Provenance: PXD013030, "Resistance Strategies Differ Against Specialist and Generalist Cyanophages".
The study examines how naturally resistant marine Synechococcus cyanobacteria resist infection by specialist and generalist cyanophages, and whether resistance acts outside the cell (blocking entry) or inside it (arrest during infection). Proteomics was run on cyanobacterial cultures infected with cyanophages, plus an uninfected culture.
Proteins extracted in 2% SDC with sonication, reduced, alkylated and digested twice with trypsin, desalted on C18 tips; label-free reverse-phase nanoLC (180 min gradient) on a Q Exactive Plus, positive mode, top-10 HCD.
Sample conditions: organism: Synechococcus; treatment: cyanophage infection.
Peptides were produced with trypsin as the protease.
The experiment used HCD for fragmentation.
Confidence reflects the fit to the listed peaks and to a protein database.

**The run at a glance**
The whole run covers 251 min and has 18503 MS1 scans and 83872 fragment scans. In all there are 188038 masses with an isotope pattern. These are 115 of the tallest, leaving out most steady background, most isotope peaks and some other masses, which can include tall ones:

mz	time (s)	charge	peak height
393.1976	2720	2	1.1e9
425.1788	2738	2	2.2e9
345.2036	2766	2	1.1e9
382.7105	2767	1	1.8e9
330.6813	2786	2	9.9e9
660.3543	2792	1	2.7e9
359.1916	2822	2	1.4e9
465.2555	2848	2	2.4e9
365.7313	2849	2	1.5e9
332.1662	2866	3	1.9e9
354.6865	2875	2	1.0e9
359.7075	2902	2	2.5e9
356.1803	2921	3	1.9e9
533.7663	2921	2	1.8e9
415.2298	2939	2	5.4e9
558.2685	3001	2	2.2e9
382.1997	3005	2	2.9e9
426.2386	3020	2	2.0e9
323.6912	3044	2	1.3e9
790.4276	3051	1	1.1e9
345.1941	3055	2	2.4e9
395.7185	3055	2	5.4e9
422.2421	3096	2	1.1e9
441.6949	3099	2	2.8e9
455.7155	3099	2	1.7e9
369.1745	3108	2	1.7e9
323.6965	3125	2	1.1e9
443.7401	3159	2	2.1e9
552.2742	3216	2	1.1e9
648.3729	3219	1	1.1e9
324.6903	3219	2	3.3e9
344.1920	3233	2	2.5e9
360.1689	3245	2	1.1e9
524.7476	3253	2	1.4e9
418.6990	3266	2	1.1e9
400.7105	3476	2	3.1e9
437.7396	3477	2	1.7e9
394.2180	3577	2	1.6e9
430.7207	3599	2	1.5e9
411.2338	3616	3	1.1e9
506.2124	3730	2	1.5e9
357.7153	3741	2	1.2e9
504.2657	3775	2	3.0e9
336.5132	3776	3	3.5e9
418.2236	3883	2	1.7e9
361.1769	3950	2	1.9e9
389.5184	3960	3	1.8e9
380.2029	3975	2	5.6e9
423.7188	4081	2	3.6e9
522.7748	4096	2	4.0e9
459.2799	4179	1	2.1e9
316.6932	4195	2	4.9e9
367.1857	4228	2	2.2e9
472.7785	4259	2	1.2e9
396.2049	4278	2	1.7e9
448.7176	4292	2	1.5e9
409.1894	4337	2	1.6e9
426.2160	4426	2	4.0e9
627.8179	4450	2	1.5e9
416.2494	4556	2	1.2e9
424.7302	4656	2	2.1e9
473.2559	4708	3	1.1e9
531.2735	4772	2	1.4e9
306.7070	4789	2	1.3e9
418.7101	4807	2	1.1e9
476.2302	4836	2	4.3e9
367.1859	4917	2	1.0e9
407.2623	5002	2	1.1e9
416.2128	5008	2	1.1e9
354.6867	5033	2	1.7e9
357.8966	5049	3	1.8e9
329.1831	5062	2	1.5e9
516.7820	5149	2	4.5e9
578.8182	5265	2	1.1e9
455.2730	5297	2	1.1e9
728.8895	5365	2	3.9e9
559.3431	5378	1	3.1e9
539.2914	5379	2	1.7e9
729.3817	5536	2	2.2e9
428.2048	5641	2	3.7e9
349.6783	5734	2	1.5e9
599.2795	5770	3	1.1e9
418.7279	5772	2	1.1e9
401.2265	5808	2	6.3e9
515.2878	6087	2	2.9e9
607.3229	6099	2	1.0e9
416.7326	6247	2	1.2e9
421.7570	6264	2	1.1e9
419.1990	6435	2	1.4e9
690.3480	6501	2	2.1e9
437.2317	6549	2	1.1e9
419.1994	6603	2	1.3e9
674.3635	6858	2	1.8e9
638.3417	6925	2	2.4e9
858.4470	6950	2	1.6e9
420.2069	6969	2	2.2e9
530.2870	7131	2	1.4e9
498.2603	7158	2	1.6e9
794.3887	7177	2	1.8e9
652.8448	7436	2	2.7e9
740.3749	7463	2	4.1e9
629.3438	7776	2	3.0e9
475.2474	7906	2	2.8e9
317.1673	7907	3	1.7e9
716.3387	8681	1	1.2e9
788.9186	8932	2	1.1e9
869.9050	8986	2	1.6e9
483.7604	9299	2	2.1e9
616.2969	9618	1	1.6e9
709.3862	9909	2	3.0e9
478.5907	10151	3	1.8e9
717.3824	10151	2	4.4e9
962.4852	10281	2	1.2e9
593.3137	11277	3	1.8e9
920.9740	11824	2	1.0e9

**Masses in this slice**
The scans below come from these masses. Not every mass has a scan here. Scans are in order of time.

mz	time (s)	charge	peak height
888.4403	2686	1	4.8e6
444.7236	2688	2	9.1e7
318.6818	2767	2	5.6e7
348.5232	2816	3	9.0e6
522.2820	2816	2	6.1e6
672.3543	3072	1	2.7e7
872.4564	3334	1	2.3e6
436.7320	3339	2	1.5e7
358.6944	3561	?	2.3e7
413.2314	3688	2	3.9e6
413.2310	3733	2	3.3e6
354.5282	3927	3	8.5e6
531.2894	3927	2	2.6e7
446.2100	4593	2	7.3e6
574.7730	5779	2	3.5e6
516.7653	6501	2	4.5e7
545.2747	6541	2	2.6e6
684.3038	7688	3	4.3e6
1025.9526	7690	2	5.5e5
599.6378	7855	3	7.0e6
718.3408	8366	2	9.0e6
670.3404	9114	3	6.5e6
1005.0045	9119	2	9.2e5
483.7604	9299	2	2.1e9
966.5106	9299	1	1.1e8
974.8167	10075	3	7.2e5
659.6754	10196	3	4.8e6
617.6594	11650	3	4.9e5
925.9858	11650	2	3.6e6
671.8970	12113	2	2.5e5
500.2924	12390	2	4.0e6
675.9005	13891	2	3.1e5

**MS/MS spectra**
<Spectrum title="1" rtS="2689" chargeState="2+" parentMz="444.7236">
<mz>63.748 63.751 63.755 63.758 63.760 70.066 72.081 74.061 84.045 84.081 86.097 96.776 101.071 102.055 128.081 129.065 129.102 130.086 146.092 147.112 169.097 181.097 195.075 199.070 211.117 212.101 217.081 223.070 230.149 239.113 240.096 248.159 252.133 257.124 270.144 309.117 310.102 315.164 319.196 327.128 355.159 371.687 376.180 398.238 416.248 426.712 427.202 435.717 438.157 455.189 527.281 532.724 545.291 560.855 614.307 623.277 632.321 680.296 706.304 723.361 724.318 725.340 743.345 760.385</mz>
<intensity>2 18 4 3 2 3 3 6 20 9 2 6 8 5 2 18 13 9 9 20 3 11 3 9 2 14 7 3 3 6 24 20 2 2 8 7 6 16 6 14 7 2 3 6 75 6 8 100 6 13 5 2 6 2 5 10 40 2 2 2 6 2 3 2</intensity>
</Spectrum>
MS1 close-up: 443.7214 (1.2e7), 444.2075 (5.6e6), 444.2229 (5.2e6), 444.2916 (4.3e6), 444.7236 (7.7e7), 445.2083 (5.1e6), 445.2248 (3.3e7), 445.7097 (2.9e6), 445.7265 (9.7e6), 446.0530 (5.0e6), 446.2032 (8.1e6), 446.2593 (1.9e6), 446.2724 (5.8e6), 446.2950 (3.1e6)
Interpretation: QQSEPATK (prob. 99%)
Ion assignments:
70.066 → immonium P
74.061 → immonium T
84.045 → immonium E-18
84.081 → immonium K-17
101.071 → a1
102.055 → immonium E
129.102 → y1-18
130.086 → y1-17
147.112 → y1
169.097 → PA internal
199.070 → SE-18 internal
217.081 → SE internal
230.149 → y2-18
239.113 → b2-18
240.096 → b2-17
248.159 → y2
252.133 → PAT-18 internal
257.124 → b2
270.144 → PAT internal
319.196 → y3
327.128 → b3-17
371.687 → y7-18^2
398.238 → y4-18
416.248 → y4
435.717 → prec-18^2
455.189 → b4-18
527.281 → y5-18
545.291 → y5
614.307 → y6-18
623.277 → b6-18
632.321 → y6
724.318 → b7-18
760.385 → y7

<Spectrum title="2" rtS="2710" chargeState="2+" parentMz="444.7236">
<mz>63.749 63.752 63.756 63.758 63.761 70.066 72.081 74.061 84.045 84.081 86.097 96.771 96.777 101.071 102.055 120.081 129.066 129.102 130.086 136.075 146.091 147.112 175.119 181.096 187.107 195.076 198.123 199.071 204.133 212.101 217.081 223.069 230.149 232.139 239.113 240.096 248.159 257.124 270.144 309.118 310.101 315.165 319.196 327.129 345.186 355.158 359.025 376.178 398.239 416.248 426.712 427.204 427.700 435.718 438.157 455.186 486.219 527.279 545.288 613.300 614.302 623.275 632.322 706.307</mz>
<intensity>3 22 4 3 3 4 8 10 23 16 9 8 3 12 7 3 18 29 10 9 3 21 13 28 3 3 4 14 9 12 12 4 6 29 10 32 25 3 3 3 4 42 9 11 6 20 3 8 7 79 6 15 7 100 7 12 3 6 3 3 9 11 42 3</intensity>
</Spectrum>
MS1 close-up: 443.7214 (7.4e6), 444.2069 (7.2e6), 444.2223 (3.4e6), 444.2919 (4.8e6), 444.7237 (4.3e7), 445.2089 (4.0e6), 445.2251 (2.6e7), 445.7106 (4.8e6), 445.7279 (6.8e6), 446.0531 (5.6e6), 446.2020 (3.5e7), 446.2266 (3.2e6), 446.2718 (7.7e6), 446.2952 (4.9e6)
Same precursor as scan 1 and at about the same time. Recurring here: scan 1's b2, y1, y2, y3, y4, y5 and y6.
Interpretation: QQSEPATK (prob. 99%)
Ion assignments:
70.066 → immonium P
74.061 → immonium T
84.045 → immonium E-18
84.081 → immonium K-17
101.071 → a1
102.055 → immonium E
129.102 → y1-18
130.086 → y1-17
147.112 → y1
199.071 → SE-18 internal
217.081 → SE internal
230.149 → y2-18
239.113 → b2-18
240.096 → b2-17
248.159 → y2
257.124 → b2
270.144 → PAT internal
319.196 → y3
327.129 → b3-17
398.239 → y4-18
416.248 → y4
435.718 → prec-18^2
455.186 → b4-18
527.279 → y5-18
545.288 → y5
623.275 → b6-18
632.322 → y6

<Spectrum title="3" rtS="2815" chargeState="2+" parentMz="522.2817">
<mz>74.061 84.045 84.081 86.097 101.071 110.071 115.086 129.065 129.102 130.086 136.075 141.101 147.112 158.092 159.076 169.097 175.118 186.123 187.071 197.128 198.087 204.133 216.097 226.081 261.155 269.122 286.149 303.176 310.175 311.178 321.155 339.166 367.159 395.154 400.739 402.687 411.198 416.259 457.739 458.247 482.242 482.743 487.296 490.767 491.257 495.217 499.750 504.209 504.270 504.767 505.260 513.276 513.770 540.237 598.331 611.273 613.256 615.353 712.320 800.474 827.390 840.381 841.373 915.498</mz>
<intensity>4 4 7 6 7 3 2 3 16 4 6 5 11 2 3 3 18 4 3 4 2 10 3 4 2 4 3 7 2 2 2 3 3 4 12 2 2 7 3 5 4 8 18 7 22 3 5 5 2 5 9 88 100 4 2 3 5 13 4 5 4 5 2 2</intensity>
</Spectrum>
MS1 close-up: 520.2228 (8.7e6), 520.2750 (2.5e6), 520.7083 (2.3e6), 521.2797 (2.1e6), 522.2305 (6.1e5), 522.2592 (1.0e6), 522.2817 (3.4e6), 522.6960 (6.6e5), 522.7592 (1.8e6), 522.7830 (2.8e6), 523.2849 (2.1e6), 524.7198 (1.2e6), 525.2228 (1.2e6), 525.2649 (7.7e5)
Interpretation: QDK[Carbamidomethyl]QALQR (prob. 90%)
Ion assignments:
84.045 → immonium Q-17
86.097 → immonium L/I
101.071 → a1
158.092 → y1-17
175.118 → y1
216.097 → a2
226.081 → b2-18
286.149 → y2-17
303.176 → y2
400.739 → y6^2
411.198 → b3-18
416.259 → y3
458.247 → y7^2
487.296 → y4
513.276 → prec-18^2
513.770 → prec-17^2
540.237 → b4-17
598.331 → y5-17
611.273 → b5-17
615.353 → y5
800.474 → y6
915.498 → y7

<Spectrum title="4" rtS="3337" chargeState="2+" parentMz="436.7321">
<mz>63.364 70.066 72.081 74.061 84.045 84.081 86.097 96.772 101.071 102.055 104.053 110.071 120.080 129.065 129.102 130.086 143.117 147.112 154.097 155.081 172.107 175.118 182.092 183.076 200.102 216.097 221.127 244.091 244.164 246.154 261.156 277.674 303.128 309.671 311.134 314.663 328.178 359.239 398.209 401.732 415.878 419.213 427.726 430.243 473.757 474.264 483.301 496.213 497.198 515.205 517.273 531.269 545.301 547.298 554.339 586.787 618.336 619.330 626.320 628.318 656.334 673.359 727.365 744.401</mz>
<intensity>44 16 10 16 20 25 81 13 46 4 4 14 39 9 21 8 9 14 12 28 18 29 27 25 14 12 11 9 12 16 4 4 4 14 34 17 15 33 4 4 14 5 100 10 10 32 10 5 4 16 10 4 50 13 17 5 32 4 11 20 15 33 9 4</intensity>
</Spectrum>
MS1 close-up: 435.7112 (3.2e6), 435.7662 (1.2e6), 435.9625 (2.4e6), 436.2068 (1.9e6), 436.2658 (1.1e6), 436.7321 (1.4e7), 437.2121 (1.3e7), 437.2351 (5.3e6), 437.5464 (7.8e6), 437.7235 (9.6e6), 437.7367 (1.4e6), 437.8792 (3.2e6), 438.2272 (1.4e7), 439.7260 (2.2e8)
Interpretation: QAQADLAR (prob. 99%)
Ion assignments:
84.045 → immonium Q-17
86.097 → immonium L/I
101.071 → a1
172.107 → a2
175.118 → y1
182.092 → b2-18
183.076 → b2-17
200.102 → b2
246.154 → y2
311.134 → b3-17
328.178 → y6-18^2
359.239 → y3
427.726 → prec-18^2
474.264 → y4
496.213 → b5-18
497.198 → b5-17
545.301 → y5
656.334 → y6-17
673.359 → y6
727.365 → y7-17
744.401 → y7

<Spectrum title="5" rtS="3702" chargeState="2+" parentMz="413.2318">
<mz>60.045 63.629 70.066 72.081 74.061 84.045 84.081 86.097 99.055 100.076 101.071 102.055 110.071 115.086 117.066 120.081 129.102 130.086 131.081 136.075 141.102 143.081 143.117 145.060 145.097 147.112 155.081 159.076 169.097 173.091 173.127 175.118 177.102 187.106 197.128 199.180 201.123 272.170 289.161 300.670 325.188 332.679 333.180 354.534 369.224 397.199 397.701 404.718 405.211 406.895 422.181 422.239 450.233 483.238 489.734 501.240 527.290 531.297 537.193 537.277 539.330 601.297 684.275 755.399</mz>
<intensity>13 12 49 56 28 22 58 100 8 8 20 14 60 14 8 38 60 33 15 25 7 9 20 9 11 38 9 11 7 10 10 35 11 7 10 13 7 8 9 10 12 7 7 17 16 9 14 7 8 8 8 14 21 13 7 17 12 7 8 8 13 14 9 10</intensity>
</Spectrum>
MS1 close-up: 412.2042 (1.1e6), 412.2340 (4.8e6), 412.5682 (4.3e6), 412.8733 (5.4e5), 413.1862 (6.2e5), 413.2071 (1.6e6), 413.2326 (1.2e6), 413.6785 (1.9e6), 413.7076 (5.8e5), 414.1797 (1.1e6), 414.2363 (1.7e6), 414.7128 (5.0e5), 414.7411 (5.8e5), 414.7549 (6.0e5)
Interpretation: SAQGLPPR (prob. 98%)
Ion assignments:
60.045 → a1
70.066 → immonium P
84.045 → immonium Q-17
86.097 → immonium L/I
101.071 → immonium Q
131.081 → a2
159.076 → b2
175.118 → y1
272.170 → y2
369.224 → y3
404.718 → prec-17^2
539.330 → y5

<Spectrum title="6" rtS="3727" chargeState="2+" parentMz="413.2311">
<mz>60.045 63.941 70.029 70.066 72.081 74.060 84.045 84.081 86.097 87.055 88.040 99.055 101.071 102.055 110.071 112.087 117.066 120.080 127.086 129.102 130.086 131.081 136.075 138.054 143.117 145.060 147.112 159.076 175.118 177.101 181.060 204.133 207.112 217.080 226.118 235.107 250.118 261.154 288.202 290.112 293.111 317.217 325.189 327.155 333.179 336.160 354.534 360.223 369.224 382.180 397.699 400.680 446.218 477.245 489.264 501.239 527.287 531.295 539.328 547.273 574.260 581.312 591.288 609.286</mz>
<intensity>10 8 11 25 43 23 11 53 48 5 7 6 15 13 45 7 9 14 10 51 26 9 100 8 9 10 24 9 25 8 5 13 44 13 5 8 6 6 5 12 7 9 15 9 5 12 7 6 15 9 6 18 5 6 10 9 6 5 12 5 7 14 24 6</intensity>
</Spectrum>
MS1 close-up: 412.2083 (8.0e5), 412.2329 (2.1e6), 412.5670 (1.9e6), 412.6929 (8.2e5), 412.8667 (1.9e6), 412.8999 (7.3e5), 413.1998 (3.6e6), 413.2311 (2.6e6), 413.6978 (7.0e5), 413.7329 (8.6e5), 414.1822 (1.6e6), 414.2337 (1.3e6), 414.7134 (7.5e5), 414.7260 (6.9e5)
The same precursor as scan 5 and at about the same time. Recurring here: scan 5's b2, y1, y3 and y5.
Interpretation: SAQGLPPR (prob. 95%)
Ion assignments:
60.045 → a1
70.066 → immonium P
84.045 → immonium Q-17
86.097 → immonium L/I
101.071 → immonium Q
112.087 → immonium R-17
131.081 → a2
159.076 → b2
175.118 → y1
369.224 → y3
539.328 → y5

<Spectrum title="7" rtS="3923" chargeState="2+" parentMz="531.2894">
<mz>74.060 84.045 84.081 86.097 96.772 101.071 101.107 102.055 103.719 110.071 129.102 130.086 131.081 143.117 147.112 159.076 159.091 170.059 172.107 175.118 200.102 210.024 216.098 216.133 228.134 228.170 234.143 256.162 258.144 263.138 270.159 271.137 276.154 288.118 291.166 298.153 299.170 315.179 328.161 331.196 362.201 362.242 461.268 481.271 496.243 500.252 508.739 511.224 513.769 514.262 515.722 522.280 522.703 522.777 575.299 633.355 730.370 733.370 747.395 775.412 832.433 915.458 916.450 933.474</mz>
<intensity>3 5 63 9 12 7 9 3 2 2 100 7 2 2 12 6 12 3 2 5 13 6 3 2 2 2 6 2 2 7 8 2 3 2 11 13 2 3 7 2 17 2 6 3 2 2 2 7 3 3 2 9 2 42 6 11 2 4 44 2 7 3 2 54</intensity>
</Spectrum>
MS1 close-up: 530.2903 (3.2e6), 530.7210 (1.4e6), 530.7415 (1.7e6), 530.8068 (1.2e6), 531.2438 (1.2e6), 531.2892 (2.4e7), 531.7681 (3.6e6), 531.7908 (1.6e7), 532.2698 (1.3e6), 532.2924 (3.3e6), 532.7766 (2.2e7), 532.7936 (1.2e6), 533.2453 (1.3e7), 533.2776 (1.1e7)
Interpretation: KWNTAVAGSK (prob. 99%)
Ion assignments:
74.060 → immonium T
84.081 → immonium K-17
101.107 → a1
129.102 → y1-18
130.086 → y1-17
147.112 → y1
159.091 → immonium W
216.098 → NT internal
216.133 → y2-18
228.134 → VAG internal
234.143 → y2
258.144 → y6-17^2
291.166 → y3
298.153 → b2-17
299.170 → AVAG internal
315.179 → b2
362.201 → y4
461.268 → y5
522.280 → prec-18^2
522.777 → prec-17^2
633.355 → y7
730.370 → y8-17
747.395 → y8
915.458 → b9
916.450 → y9-17
933.474 → y9

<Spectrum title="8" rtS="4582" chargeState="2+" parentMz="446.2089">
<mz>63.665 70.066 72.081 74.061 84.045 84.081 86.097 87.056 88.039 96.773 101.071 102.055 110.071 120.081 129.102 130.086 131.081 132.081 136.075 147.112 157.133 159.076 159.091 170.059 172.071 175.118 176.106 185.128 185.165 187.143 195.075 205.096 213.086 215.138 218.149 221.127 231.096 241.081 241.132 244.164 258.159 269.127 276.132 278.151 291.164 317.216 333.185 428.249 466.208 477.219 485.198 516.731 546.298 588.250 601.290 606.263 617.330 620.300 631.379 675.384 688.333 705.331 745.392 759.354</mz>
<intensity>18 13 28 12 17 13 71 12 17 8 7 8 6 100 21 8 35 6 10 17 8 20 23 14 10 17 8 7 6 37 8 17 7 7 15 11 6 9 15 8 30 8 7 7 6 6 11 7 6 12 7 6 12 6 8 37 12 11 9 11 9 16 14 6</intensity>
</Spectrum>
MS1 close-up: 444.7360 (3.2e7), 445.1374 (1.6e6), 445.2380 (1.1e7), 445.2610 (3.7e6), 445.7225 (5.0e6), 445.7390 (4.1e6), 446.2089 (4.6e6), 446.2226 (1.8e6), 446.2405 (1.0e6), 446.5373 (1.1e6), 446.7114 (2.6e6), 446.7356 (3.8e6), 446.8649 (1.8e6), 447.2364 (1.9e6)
Interpretation: WVEAC[Carbamidomethyl]AR (prob. 98%)
Ion assignments:
72.081 → immonium V
84.045 → immonium E-18
102.055 → immonium E
159.091 → immonium W
175.118 → y1
258.159 → a2
477.219 → y4
588.250 → y5-18
606.263 → y5
705.331 → y6

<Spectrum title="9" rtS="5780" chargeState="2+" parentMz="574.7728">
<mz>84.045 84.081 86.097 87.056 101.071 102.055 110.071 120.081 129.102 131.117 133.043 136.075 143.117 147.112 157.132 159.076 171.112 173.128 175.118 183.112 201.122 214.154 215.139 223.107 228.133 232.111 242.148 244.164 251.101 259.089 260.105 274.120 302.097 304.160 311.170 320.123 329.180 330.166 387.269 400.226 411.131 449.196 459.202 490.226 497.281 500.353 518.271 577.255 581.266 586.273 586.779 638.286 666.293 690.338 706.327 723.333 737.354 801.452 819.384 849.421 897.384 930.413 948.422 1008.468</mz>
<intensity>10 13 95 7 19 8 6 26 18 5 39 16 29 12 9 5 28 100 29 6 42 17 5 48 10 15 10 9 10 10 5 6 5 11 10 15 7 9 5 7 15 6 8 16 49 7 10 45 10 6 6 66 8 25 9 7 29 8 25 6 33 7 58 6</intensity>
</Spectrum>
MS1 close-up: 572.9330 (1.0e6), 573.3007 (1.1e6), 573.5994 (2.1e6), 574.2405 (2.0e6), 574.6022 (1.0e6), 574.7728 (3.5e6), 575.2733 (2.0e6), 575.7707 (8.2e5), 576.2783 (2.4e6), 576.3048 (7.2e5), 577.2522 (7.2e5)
Interpretation: SIEELSGEER (prob. 99%)
Ion assignments:
84.045 → immonium E-18
86.097 → immonium L/I
102.055 → immonium E
173.128 → a2
175.118 → y1
183.112 → b2-18
201.122 → b2
304.160 → y2
330.166 → b3
459.202 → b4
490.226 → y4
577.255 → y5
690.338 → y6
819.384 → y7
930.413 → y8-18
948.422 → y8
Likely interfering peptide: SYC[Carbamidomethyl]VGGYGER (2+), giving b2 251.101, b3 411.131, y5 581.266, y6 638.286, y7 737.354, y8 897.384

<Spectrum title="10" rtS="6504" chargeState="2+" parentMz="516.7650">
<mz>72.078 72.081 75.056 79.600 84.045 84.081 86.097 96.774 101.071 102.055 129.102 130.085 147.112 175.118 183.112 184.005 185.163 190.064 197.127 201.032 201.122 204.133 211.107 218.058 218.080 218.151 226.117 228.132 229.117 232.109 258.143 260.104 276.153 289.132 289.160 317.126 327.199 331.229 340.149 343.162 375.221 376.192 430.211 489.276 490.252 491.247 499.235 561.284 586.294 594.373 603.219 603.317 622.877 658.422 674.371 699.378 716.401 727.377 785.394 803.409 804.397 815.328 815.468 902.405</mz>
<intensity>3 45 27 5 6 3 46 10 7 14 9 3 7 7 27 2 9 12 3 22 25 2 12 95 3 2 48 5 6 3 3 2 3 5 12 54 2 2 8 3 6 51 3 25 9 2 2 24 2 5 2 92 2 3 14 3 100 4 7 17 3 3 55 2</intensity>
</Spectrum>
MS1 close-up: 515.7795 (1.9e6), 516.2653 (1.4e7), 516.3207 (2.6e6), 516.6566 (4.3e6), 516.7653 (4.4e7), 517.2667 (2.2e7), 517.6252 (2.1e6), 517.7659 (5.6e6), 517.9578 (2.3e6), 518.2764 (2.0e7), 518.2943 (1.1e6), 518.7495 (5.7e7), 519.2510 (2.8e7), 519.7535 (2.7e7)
Interpretation: GC[Carbamidomethyl]VINISGGR (prob. 99%)
Ion assignments:
72.081 → immonium V
86.097 → immonium L/I
175.118 → y1
183.112 → IS-18 internal
190.064 → a2
201.122 → IS internal
218.058 → b2
228.132 → IN internal
232.109 → C[Carbamidomethyl]V-28 internal
258.143 → ISG internal
260.104 → C[Carbamidomethyl]V internal
289.132 → a3
289.160 → y3
317.126 → b3
327.199 → VIN internal
376.192 → y4
430.211 → b4
489.276 → y5
586.294 → y6-17
603.317 → y6
699.378 → y7-17
716.401 → y7
815.468 → y8
Likely interfering peptide: EVELADVEK (2+), giving y1 147.112, b2 229.117, y2 276.153, y3 375.221, y4 490.252, y5 561.284, y6 674.371, y7 803.409

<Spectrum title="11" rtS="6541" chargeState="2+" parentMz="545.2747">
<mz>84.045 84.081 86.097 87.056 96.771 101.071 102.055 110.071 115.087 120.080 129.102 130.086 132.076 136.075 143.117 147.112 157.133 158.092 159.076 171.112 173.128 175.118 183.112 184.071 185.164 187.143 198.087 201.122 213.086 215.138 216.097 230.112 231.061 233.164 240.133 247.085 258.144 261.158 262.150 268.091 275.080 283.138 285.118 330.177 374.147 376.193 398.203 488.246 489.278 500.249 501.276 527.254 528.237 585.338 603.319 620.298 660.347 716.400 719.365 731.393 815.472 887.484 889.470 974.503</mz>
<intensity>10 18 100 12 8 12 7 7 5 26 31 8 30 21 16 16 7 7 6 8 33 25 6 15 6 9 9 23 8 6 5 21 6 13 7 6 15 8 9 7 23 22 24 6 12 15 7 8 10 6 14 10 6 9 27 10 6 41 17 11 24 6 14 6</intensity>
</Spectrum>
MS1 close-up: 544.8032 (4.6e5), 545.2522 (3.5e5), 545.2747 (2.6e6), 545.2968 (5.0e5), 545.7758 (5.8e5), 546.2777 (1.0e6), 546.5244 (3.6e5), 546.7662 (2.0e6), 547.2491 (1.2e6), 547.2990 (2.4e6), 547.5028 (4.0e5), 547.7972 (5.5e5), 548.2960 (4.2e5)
Compared with scan 10, the neutral mass is about 57.02 Da heavier. Shared peaks include that scan's y1, y4, y5, y6, y7 and y8. Moved by the same mass: that scan's b2 to 275.080, b3 to 374.147.
Interpretation: [Carbamidomethyl]-GC[Carbamidomethyl]VINISGGR (prob. 90%)
Ion assignments:
86.097 → immonium L/I
87.056 → a1
158.092 → y1-17
175.118 → y1
240.133 → ISG-18 internal
247.085 → a2
258.144 → ISG internal
275.080 → b2
374.147 → b3
376.193 → y4
488.246 → y9^2
489.278 → y5
603.319 → y6
716.400 → y7
815.472 → y8

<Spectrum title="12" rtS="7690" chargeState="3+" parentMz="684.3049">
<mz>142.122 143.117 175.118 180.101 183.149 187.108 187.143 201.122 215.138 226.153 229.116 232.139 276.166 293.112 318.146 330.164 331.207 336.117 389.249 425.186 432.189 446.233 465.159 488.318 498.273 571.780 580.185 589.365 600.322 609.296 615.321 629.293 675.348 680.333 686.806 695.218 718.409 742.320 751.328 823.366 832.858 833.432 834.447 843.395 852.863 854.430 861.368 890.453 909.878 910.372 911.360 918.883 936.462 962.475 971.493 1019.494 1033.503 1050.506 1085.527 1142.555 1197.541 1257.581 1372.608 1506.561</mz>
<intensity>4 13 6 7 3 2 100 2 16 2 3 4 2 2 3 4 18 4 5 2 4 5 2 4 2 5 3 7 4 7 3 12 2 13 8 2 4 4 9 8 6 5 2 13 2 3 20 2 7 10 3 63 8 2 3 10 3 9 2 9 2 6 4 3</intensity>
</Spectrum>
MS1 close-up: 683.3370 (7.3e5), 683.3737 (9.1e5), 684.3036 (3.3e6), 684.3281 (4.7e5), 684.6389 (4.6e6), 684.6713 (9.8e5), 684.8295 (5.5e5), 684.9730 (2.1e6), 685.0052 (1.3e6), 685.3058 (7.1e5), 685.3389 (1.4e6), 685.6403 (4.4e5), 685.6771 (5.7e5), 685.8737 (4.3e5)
Interpretation: TIDGYEDN[Deamidated]GNKYAYDVGR (prob. 99%)
Ion assignments:
175.118 → y1
187.143 → a2
201.122 → ID-28 internal
215.138 → b2
229.116 → ID internal
232.139 → y2
293.112 → YE internal
330.164 → b3
331.207 → y3
336.117 → DGY internal
446.233 → y4
465.159 → DGYE internal
571.780 → y10^2
609.296 → y5
629.293 → y11^2
680.333 → y6
686.806 → y12^2
742.320 → y13-18^2
751.328 → y13^2
832.858 → y14^2
843.395 → y7
852.863 → y15-17^2
861.368 → y15^2
909.878 → y16-18^2
910.372 → y16-18^2+i
918.883 → y16^2
971.493 → y8
1085.527 → y9
1142.555 → y10
1257.581 → y11
1372.608 → y12

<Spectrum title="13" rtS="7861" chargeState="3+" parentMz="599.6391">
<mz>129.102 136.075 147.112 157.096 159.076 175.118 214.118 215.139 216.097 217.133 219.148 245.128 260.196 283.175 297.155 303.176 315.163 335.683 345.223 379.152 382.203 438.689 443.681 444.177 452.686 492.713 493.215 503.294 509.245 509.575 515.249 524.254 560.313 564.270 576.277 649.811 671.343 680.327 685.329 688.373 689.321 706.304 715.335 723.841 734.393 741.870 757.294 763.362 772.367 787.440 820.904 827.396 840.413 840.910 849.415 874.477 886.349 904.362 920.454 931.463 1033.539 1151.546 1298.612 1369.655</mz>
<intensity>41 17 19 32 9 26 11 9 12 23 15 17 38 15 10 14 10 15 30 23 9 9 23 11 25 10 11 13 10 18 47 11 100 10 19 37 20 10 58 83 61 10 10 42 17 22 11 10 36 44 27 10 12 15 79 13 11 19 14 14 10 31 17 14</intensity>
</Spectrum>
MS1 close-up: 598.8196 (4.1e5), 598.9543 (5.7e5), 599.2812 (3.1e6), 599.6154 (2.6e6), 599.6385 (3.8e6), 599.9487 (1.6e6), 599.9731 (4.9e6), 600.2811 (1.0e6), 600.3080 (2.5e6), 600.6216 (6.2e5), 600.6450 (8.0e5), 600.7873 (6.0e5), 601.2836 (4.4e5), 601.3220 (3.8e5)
Interpretation: VGGTIAFGYNKPGC[Carbamidomethyl]DLK (prob. 99%)
Ion assignments:
129.102 → a2
136.075 → immonium Y
147.112 → y1
157.096 → b2
214.118 → b3
216.097 → GGT internal
260.196 → y2
283.175 → KPG internal
297.155 → b4-18
315.163 → b4
576.277 → y10^2
649.811 → y11^2
685.329 → y12^2
689.321 → y6
741.870 → y13^2
820.904 → y15^2
840.413 → y16-18^2
840.910 → y16-17^2
849.415 → y16^2
931.463 → y8
1151.546 → y10
1298.612 → y11
1369.655 → y12

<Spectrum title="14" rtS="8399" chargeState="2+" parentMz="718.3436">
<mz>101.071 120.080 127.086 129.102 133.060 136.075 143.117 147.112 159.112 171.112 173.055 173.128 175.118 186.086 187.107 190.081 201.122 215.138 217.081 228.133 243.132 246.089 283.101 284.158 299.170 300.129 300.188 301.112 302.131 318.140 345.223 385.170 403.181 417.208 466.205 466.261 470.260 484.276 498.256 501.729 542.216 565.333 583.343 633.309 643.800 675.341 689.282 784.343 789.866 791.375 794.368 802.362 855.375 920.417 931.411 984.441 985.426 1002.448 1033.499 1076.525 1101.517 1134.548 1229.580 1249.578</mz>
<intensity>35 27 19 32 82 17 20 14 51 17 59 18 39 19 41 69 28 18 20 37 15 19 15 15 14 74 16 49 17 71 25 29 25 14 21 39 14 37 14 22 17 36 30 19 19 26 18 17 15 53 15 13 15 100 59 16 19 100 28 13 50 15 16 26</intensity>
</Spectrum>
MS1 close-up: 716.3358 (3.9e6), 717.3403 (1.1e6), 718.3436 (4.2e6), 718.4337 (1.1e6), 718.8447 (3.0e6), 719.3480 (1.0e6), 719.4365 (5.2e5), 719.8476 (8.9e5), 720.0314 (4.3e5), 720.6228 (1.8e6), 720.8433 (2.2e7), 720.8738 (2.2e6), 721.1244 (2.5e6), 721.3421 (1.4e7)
Interpretation: SVDTIEASWNTGR (prob. 99%)
Ion assignments:
159.112 → a2
175.118 → y1
187.107 → b2
302.131 → b3
385.170 → b4-18
403.181 → b4
498.256 → b5-18
633.309 → y5
791.375 → y7
920.417 → y8
1033.499 → y9
1134.548 → y10
1249.578 → y11

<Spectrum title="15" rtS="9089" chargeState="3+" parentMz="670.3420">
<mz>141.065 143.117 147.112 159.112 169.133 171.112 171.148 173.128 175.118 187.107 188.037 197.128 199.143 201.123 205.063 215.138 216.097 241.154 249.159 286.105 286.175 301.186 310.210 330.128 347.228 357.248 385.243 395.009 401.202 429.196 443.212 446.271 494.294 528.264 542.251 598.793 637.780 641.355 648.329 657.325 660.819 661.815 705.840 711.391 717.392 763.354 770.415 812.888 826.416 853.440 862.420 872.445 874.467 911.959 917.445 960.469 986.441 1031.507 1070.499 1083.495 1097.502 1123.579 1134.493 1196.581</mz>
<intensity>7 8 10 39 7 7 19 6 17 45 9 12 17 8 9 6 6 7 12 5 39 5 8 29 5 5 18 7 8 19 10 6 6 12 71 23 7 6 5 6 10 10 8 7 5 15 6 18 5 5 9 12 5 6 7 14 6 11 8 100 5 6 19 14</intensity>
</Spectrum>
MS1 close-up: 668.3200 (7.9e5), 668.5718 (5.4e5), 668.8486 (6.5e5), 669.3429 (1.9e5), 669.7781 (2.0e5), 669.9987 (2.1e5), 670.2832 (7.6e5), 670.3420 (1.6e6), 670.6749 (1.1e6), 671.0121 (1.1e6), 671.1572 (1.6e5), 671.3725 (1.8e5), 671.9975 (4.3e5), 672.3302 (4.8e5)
Interpretation: SVVVVDDVLPC[Carbamidomethyl]DQHSALR (prob. 99%)
Ion assignments:
159.112 → a2
171.148 → VV-28 internal
175.118 → y1
187.107 → b2
199.143 → VV internal
286.175 → b3
310.210 → VLP internal
330.128 → VDD internal
357.248 → a4
385.243 → b4
429.196 → VVDD internal
443.212 → DDVL internal
446.271 → y4
542.251 → y9^2
598.793 → y10^2
648.329 → y11^2
705.840 → y12^2
711.391 → y6
763.354 → y13^2
812.888 → y14^2
826.416 → y7
862.420 → y15^2
911.959 → y16^2
986.441 → y8
1083.495 → y9
1196.581 → y10

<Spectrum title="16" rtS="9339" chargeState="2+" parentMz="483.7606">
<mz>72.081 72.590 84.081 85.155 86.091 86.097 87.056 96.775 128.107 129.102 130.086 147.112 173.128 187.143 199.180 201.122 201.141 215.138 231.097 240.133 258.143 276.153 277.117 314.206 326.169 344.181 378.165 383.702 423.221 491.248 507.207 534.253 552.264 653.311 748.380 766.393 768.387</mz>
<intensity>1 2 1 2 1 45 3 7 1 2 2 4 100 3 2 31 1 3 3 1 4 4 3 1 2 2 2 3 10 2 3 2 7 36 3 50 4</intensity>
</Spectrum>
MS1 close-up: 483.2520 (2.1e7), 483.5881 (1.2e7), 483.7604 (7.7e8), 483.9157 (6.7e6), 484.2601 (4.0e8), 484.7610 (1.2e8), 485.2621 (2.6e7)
Interpretation: SLITEFEK (prob. 99%)
Ion assignments:
84.081 → immonium K-17
86.097 → immonium L/I
129.102 → y1-18
130.086 → y1-17
147.112 → y1
173.128 → a2
187.143 → IT-28 internal
201.122 → b2
215.138 → IT internal
231.097 → TE internal
258.143 → y2-18
276.153 → y2
277.117 → EF internal
314.206 → b3
326.169 → ITE-18 internal
344.181 → ITE internal
378.165 → TEF internal
383.702 → y6^2
423.221 → y3
491.248 → ITEF internal
507.207 → TEFE internal
534.253 → y4-18
552.264 → y4
653.311 → y5
748.380 → y6-18
766.393 → y6

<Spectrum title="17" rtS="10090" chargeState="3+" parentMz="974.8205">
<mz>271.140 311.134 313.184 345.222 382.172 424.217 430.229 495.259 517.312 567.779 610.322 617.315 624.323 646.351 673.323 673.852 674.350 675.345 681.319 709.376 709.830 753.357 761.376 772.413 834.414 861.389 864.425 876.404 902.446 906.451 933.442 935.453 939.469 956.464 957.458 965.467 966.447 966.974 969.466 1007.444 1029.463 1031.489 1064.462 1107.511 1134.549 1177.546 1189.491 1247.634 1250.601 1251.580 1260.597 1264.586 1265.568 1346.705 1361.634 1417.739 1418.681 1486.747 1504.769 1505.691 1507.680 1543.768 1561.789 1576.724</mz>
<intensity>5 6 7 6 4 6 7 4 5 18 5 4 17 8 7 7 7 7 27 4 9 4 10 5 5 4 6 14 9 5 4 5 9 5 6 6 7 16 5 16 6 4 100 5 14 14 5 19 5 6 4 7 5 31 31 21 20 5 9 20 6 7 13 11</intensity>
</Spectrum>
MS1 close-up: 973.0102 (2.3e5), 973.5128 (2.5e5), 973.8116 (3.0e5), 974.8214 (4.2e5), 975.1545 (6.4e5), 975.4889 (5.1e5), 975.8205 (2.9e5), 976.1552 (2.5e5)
Interpretation: LAQAQAADHLDLVASGPSIGMDDEATAVR (prob. 90%)
Ion assignments:
271.140 → AQA internal
313.184 → b3
345.222 → y3
495.259 → b5-17
517.312 → y5
567.779 → b11^2
624.323 → b12^2
646.351 → y6
673.852 → b13^2
674.350 → b13^2+i
681.319 → y13^2
709.376 → b14^2
709.830 → y14^2
753.357 → y15^2
761.376 → y7
864.425 → b18-18^2
876.404 → y8
906.451 → b9
1007.444 → y9
1064.462 → y10
1134.549 → b11
1177.546 → y11
1247.634 → b12
1264.586 → y12
1346.705 → b13
1361.634 → y13
1417.739 → b14
1486.747 → b15-18
1504.769 → b15
1505.691 → y15
1543.768 → b16-18
1561.789 → b16
1576.724 → y16

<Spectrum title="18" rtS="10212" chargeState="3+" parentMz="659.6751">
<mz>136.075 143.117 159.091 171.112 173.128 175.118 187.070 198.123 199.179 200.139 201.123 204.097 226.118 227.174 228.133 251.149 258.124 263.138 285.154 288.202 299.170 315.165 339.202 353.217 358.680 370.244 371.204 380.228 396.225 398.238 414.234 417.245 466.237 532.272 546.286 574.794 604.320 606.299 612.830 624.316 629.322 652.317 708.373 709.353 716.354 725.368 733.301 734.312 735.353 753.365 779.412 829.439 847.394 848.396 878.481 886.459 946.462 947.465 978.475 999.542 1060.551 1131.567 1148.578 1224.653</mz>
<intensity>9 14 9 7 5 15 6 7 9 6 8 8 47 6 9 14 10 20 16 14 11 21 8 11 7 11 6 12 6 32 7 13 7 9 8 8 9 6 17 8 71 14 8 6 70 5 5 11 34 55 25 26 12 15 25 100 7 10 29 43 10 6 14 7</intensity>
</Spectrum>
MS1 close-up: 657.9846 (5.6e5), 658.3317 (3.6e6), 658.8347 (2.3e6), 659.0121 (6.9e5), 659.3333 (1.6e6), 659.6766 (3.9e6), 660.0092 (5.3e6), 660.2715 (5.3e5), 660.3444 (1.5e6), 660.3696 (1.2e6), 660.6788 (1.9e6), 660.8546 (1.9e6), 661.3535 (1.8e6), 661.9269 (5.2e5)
Interpretation: LHSQWTPQLGLSPDELR (prob. 99%)
Ion assignments:
143.117 → LG-28 internal
159.091 → immonium W
171.112 → LG internal
173.128 → LS-28 internal
175.118 → y1
198.123 → PQ-28 internal
201.123 → LS internal
226.118 → PQ internal
251.149 → b2
258.124 → y4-17^2
288.202 → y2
299.170 → QLG internal
315.165 → y5^2
339.202 → PQL internal
358.680 → y6^2
396.225 → PQLG internal
417.245 → y3
466.237 → b4
532.272 → y4
546.286 → b9^2
574.794 → b10^2
604.320 → y11-17^2
612.830 → y11^2
629.322 → y5
652.317 → b5
716.354 → y6
725.368 → a6
735.353 → b6-18
753.365 → b6
829.439 → y7
886.459 → y8
978.475 → b8
999.542 → y9
1148.578 → b10
1224.653 → y11

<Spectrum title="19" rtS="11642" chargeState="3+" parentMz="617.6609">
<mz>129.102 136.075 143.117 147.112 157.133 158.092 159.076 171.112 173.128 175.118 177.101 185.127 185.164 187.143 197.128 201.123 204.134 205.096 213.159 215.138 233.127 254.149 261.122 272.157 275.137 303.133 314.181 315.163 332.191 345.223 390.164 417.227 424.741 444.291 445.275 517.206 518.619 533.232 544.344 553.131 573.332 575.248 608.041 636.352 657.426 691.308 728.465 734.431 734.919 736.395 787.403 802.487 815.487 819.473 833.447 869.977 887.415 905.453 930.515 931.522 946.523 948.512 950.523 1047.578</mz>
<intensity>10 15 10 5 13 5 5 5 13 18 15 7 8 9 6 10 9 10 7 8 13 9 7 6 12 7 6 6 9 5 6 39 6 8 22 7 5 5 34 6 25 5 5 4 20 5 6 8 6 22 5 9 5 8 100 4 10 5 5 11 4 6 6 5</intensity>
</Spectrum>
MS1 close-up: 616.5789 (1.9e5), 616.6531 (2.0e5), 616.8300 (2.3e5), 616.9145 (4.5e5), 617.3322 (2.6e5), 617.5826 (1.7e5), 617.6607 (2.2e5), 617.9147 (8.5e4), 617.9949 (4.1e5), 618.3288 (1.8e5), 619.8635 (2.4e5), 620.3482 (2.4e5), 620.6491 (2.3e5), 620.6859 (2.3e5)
Interpretation: GFEQATGITIPYEVVAR (prob. 99%)
Ion assignments:
136.075 → immonium Y
143.117 → GI-28 internal
158.092 → y1-17
159.076 → TG internal
171.112 → GI internal
175.118 → y1
177.101 → a2
187.143 → IT-28 internal
197.128 → IT-18 internal
205.096 → b2
215.138 → IT internal
233.127 → PY-28 internal
254.149 → TGI-18 internal
261.122 → PY internal
272.157 → TGI internal
345.223 → y3
390.164 → PYE internal
417.227 → y7^2
444.291 → y4
533.232 → b5
573.332 → y5
691.308 → b7
736.395 → y6
833.447 → y7
887.415 → b9-18
946.523 → y8
1047.578 → y9

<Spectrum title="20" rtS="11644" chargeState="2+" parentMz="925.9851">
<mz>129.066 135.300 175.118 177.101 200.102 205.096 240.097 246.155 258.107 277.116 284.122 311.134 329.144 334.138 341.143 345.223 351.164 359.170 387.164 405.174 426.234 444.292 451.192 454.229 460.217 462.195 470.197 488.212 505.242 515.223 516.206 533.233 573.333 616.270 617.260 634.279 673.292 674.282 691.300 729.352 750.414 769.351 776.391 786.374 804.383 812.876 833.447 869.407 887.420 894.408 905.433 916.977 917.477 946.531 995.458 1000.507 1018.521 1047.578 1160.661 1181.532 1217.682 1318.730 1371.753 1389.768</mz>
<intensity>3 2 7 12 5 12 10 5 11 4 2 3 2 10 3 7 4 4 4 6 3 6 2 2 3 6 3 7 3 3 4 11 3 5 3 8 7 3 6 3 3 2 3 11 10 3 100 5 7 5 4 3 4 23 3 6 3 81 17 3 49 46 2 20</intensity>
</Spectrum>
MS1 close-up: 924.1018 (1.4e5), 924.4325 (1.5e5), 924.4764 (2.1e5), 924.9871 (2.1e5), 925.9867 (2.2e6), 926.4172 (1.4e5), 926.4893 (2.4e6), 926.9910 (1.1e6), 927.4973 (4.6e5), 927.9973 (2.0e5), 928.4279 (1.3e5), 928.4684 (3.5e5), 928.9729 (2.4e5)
The same neutral mass as scan 19, at another charge and at about the same time. Shared peaks include scan 19's b7, y1, y3, y4, y5, y7, y8 and y9.
Interpretation: GFEQATGITIPYEVVAR (prob. 99%)
Ion assignments:
175.118 → y1
177.101 → a2
200.102 → QA internal
205.096 → b2
240.097 → EQ-18 internal
246.155 → y2
258.107 → EQ internal
277.116 → FE internal
311.134 → EQA-18 internal
329.144 → EQA internal
334.138 → b3
345.223 → y3
387.164 → FEQ-18 internal
405.174 → FEQ internal
444.292 → y4
462.195 → b4
505.242 → a5
515.223 → b5-18
516.206 → b5-17
533.233 → b5
573.333 → y5
616.270 → b6-18
617.260 → b6-17
634.279 → b6
673.292 → b7-18
691.300 → b7
750.414 → y14-18^2
776.391 → a8
786.374 → b8-18
804.383 → b8
833.447 → y7
887.420 → b9-18
905.433 → b9
916.977 → prec-18^2
917.477 → prec-17^2
946.531 → y8
1000.507 → b10-18
1018.521 → b10
1047.578 → y9
1160.661 → y10
1217.682 → y11
1318.730 → y12
1371.753 → y13-18
1389.768 → y13

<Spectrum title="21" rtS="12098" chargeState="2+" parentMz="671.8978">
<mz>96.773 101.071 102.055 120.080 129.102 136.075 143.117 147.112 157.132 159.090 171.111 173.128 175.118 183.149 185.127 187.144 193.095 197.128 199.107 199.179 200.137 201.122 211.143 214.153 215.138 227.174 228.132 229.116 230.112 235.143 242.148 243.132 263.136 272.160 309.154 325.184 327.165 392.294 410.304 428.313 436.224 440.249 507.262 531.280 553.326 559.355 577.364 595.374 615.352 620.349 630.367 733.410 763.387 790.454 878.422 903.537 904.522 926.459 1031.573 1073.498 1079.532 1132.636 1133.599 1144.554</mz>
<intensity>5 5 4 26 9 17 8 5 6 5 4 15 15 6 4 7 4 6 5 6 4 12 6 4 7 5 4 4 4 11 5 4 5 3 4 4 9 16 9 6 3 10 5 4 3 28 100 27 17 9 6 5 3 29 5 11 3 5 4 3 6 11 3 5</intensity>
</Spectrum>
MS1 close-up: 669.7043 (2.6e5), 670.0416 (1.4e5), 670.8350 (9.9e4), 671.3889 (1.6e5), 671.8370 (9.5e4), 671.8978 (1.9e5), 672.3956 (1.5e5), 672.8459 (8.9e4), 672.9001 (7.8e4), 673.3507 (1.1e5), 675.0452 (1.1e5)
Interpretation: IPTQIGILAGFGR (prob. 99%)
Ion assignments:
101.071 → immonium Q
120.080 → immonium F
175.118 → y1
183.149 → a2
211.143 → b2
242.148 → LAG internal
309.154 → PTQ-18 internal
327.165 → PTQ internal
436.224 → y4
440.249 → b4
507.262 → y5
553.326 → b5
615.352 → y12^2
620.349 → y6
790.454 → y8
903.537 → y9
1132.636 → y11

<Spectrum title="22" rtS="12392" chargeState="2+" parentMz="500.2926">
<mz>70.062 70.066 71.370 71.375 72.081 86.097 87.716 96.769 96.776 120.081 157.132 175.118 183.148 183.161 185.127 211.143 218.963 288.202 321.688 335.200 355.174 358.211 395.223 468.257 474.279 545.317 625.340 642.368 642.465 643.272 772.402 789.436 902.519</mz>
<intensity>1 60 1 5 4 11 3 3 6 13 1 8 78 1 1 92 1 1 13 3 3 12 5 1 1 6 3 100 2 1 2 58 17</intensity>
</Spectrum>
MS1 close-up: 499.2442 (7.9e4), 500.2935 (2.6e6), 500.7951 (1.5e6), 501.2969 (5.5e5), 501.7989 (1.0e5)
Interpretation: PLFPAWLR (prob. 99%)
Ion assignments:
70.066 → immonium P
86.097 → immonium L/I
120.081 → immonium F
175.118 → y1
183.148 → a2
211.143 → b2
288.202 → y2
321.688 → y5^2
355.174 → PAW internal
358.211 → b3
395.223 → y6^2
468.257 → PAWL internal
474.279 → y3
545.317 → y4
625.340 → y5-17
642.368 → y5
789.436 → y6
902.519 → y7

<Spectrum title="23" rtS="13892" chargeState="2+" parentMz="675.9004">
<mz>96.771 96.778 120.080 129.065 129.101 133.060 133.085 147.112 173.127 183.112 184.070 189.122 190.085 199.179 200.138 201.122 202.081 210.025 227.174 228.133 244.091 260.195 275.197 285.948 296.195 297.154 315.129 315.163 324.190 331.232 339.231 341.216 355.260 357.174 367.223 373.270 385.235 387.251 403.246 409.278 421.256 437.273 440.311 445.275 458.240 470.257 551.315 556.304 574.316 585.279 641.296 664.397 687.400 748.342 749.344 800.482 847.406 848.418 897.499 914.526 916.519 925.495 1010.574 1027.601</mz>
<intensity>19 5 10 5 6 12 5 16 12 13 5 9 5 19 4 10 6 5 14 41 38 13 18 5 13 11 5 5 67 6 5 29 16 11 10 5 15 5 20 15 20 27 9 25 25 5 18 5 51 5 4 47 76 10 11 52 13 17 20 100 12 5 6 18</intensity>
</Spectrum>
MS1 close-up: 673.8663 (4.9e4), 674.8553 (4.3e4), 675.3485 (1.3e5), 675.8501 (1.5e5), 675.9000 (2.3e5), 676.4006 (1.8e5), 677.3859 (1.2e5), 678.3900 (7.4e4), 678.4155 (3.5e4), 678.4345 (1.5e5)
Interpretation: [Gln->pyro-Glu]-QVLLNLLENALK (prob. 99%)
Ion assignments:
129.101 → y1-18
147.112 → y1
183.112 → a2
199.179 → LL-28 internal
200.138 → LN-28 internal
227.174 → LL internal
228.133 → LN internal
244.091 → EN internal
260.195 → y2
296.195 → a3
315.129 → ENA internal
324.190 → b3
331.232 → y3
341.216 → LLN internal
357.174 → LEN internal
409.278 → a4
437.273 → b4
445.275 → y4
470.257 → NLLE internal
551.315 → b5
556.304 → y5-18
574.316 → y5
664.397 → b6
687.400 → y6
800.482 → y7
897.499 → y8-17
914.526 → y8
1010.574 → y9-17
1027.601 → y9

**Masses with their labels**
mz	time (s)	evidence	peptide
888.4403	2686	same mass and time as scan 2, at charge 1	QQSEPATK
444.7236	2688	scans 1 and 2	QQSEPATK
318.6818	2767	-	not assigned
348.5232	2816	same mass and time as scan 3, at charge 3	QDK[Carbamidomethyl]QALQR
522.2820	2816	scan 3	QDK[Carbamidomethyl]QALQR
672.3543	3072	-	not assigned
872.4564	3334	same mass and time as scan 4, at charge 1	QAQADLAR
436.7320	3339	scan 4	QAQADLAR
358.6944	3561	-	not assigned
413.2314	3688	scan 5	SAQGLPPR
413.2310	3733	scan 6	SAQGLPPR
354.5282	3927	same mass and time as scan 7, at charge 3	KWNTAVAGSK
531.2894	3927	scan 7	KWNTAVAGSK
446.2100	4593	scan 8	WVEAC[Carbamidomethyl]AR
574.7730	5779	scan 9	SIEELSGEER
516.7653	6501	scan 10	GC[Carbamidomethyl]VINISGGR
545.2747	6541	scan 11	[Carbamidomethyl]-GC[Carbamidomethyl]VINISGGR
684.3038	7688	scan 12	TIDGYEDN[Deamidated]GNKYAYDVGR
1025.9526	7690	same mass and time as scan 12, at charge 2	TIDGYEDN[Deamidated]GNKYAYDVGR
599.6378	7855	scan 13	VGGTIAFGYNKPGC[Carbamidomethyl]DLK
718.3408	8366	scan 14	SVDTIEASWNTGR
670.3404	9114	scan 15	SVVVVDDVLPC[Carbamidomethyl]DQHSALR
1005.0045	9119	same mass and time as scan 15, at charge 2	SVVVVDDVLPC[Carbamidomethyl]DQHSALR
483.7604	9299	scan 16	SLITEFEK
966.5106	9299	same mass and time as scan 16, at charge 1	SLITEFEK
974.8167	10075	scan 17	LAQAQAADHLDLVASGPSIGMDDEATAVR
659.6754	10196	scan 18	LHSQWTPQLGLSPDELR
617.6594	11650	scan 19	GFEQATGITIPYEVVAR
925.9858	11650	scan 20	GFEQATGITIPYEVVAR
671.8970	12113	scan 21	IPTQIGILAGFGR
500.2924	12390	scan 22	PLFPAWLR
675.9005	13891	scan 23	[Gln->pyro-Glu]-QVLLNLLENALK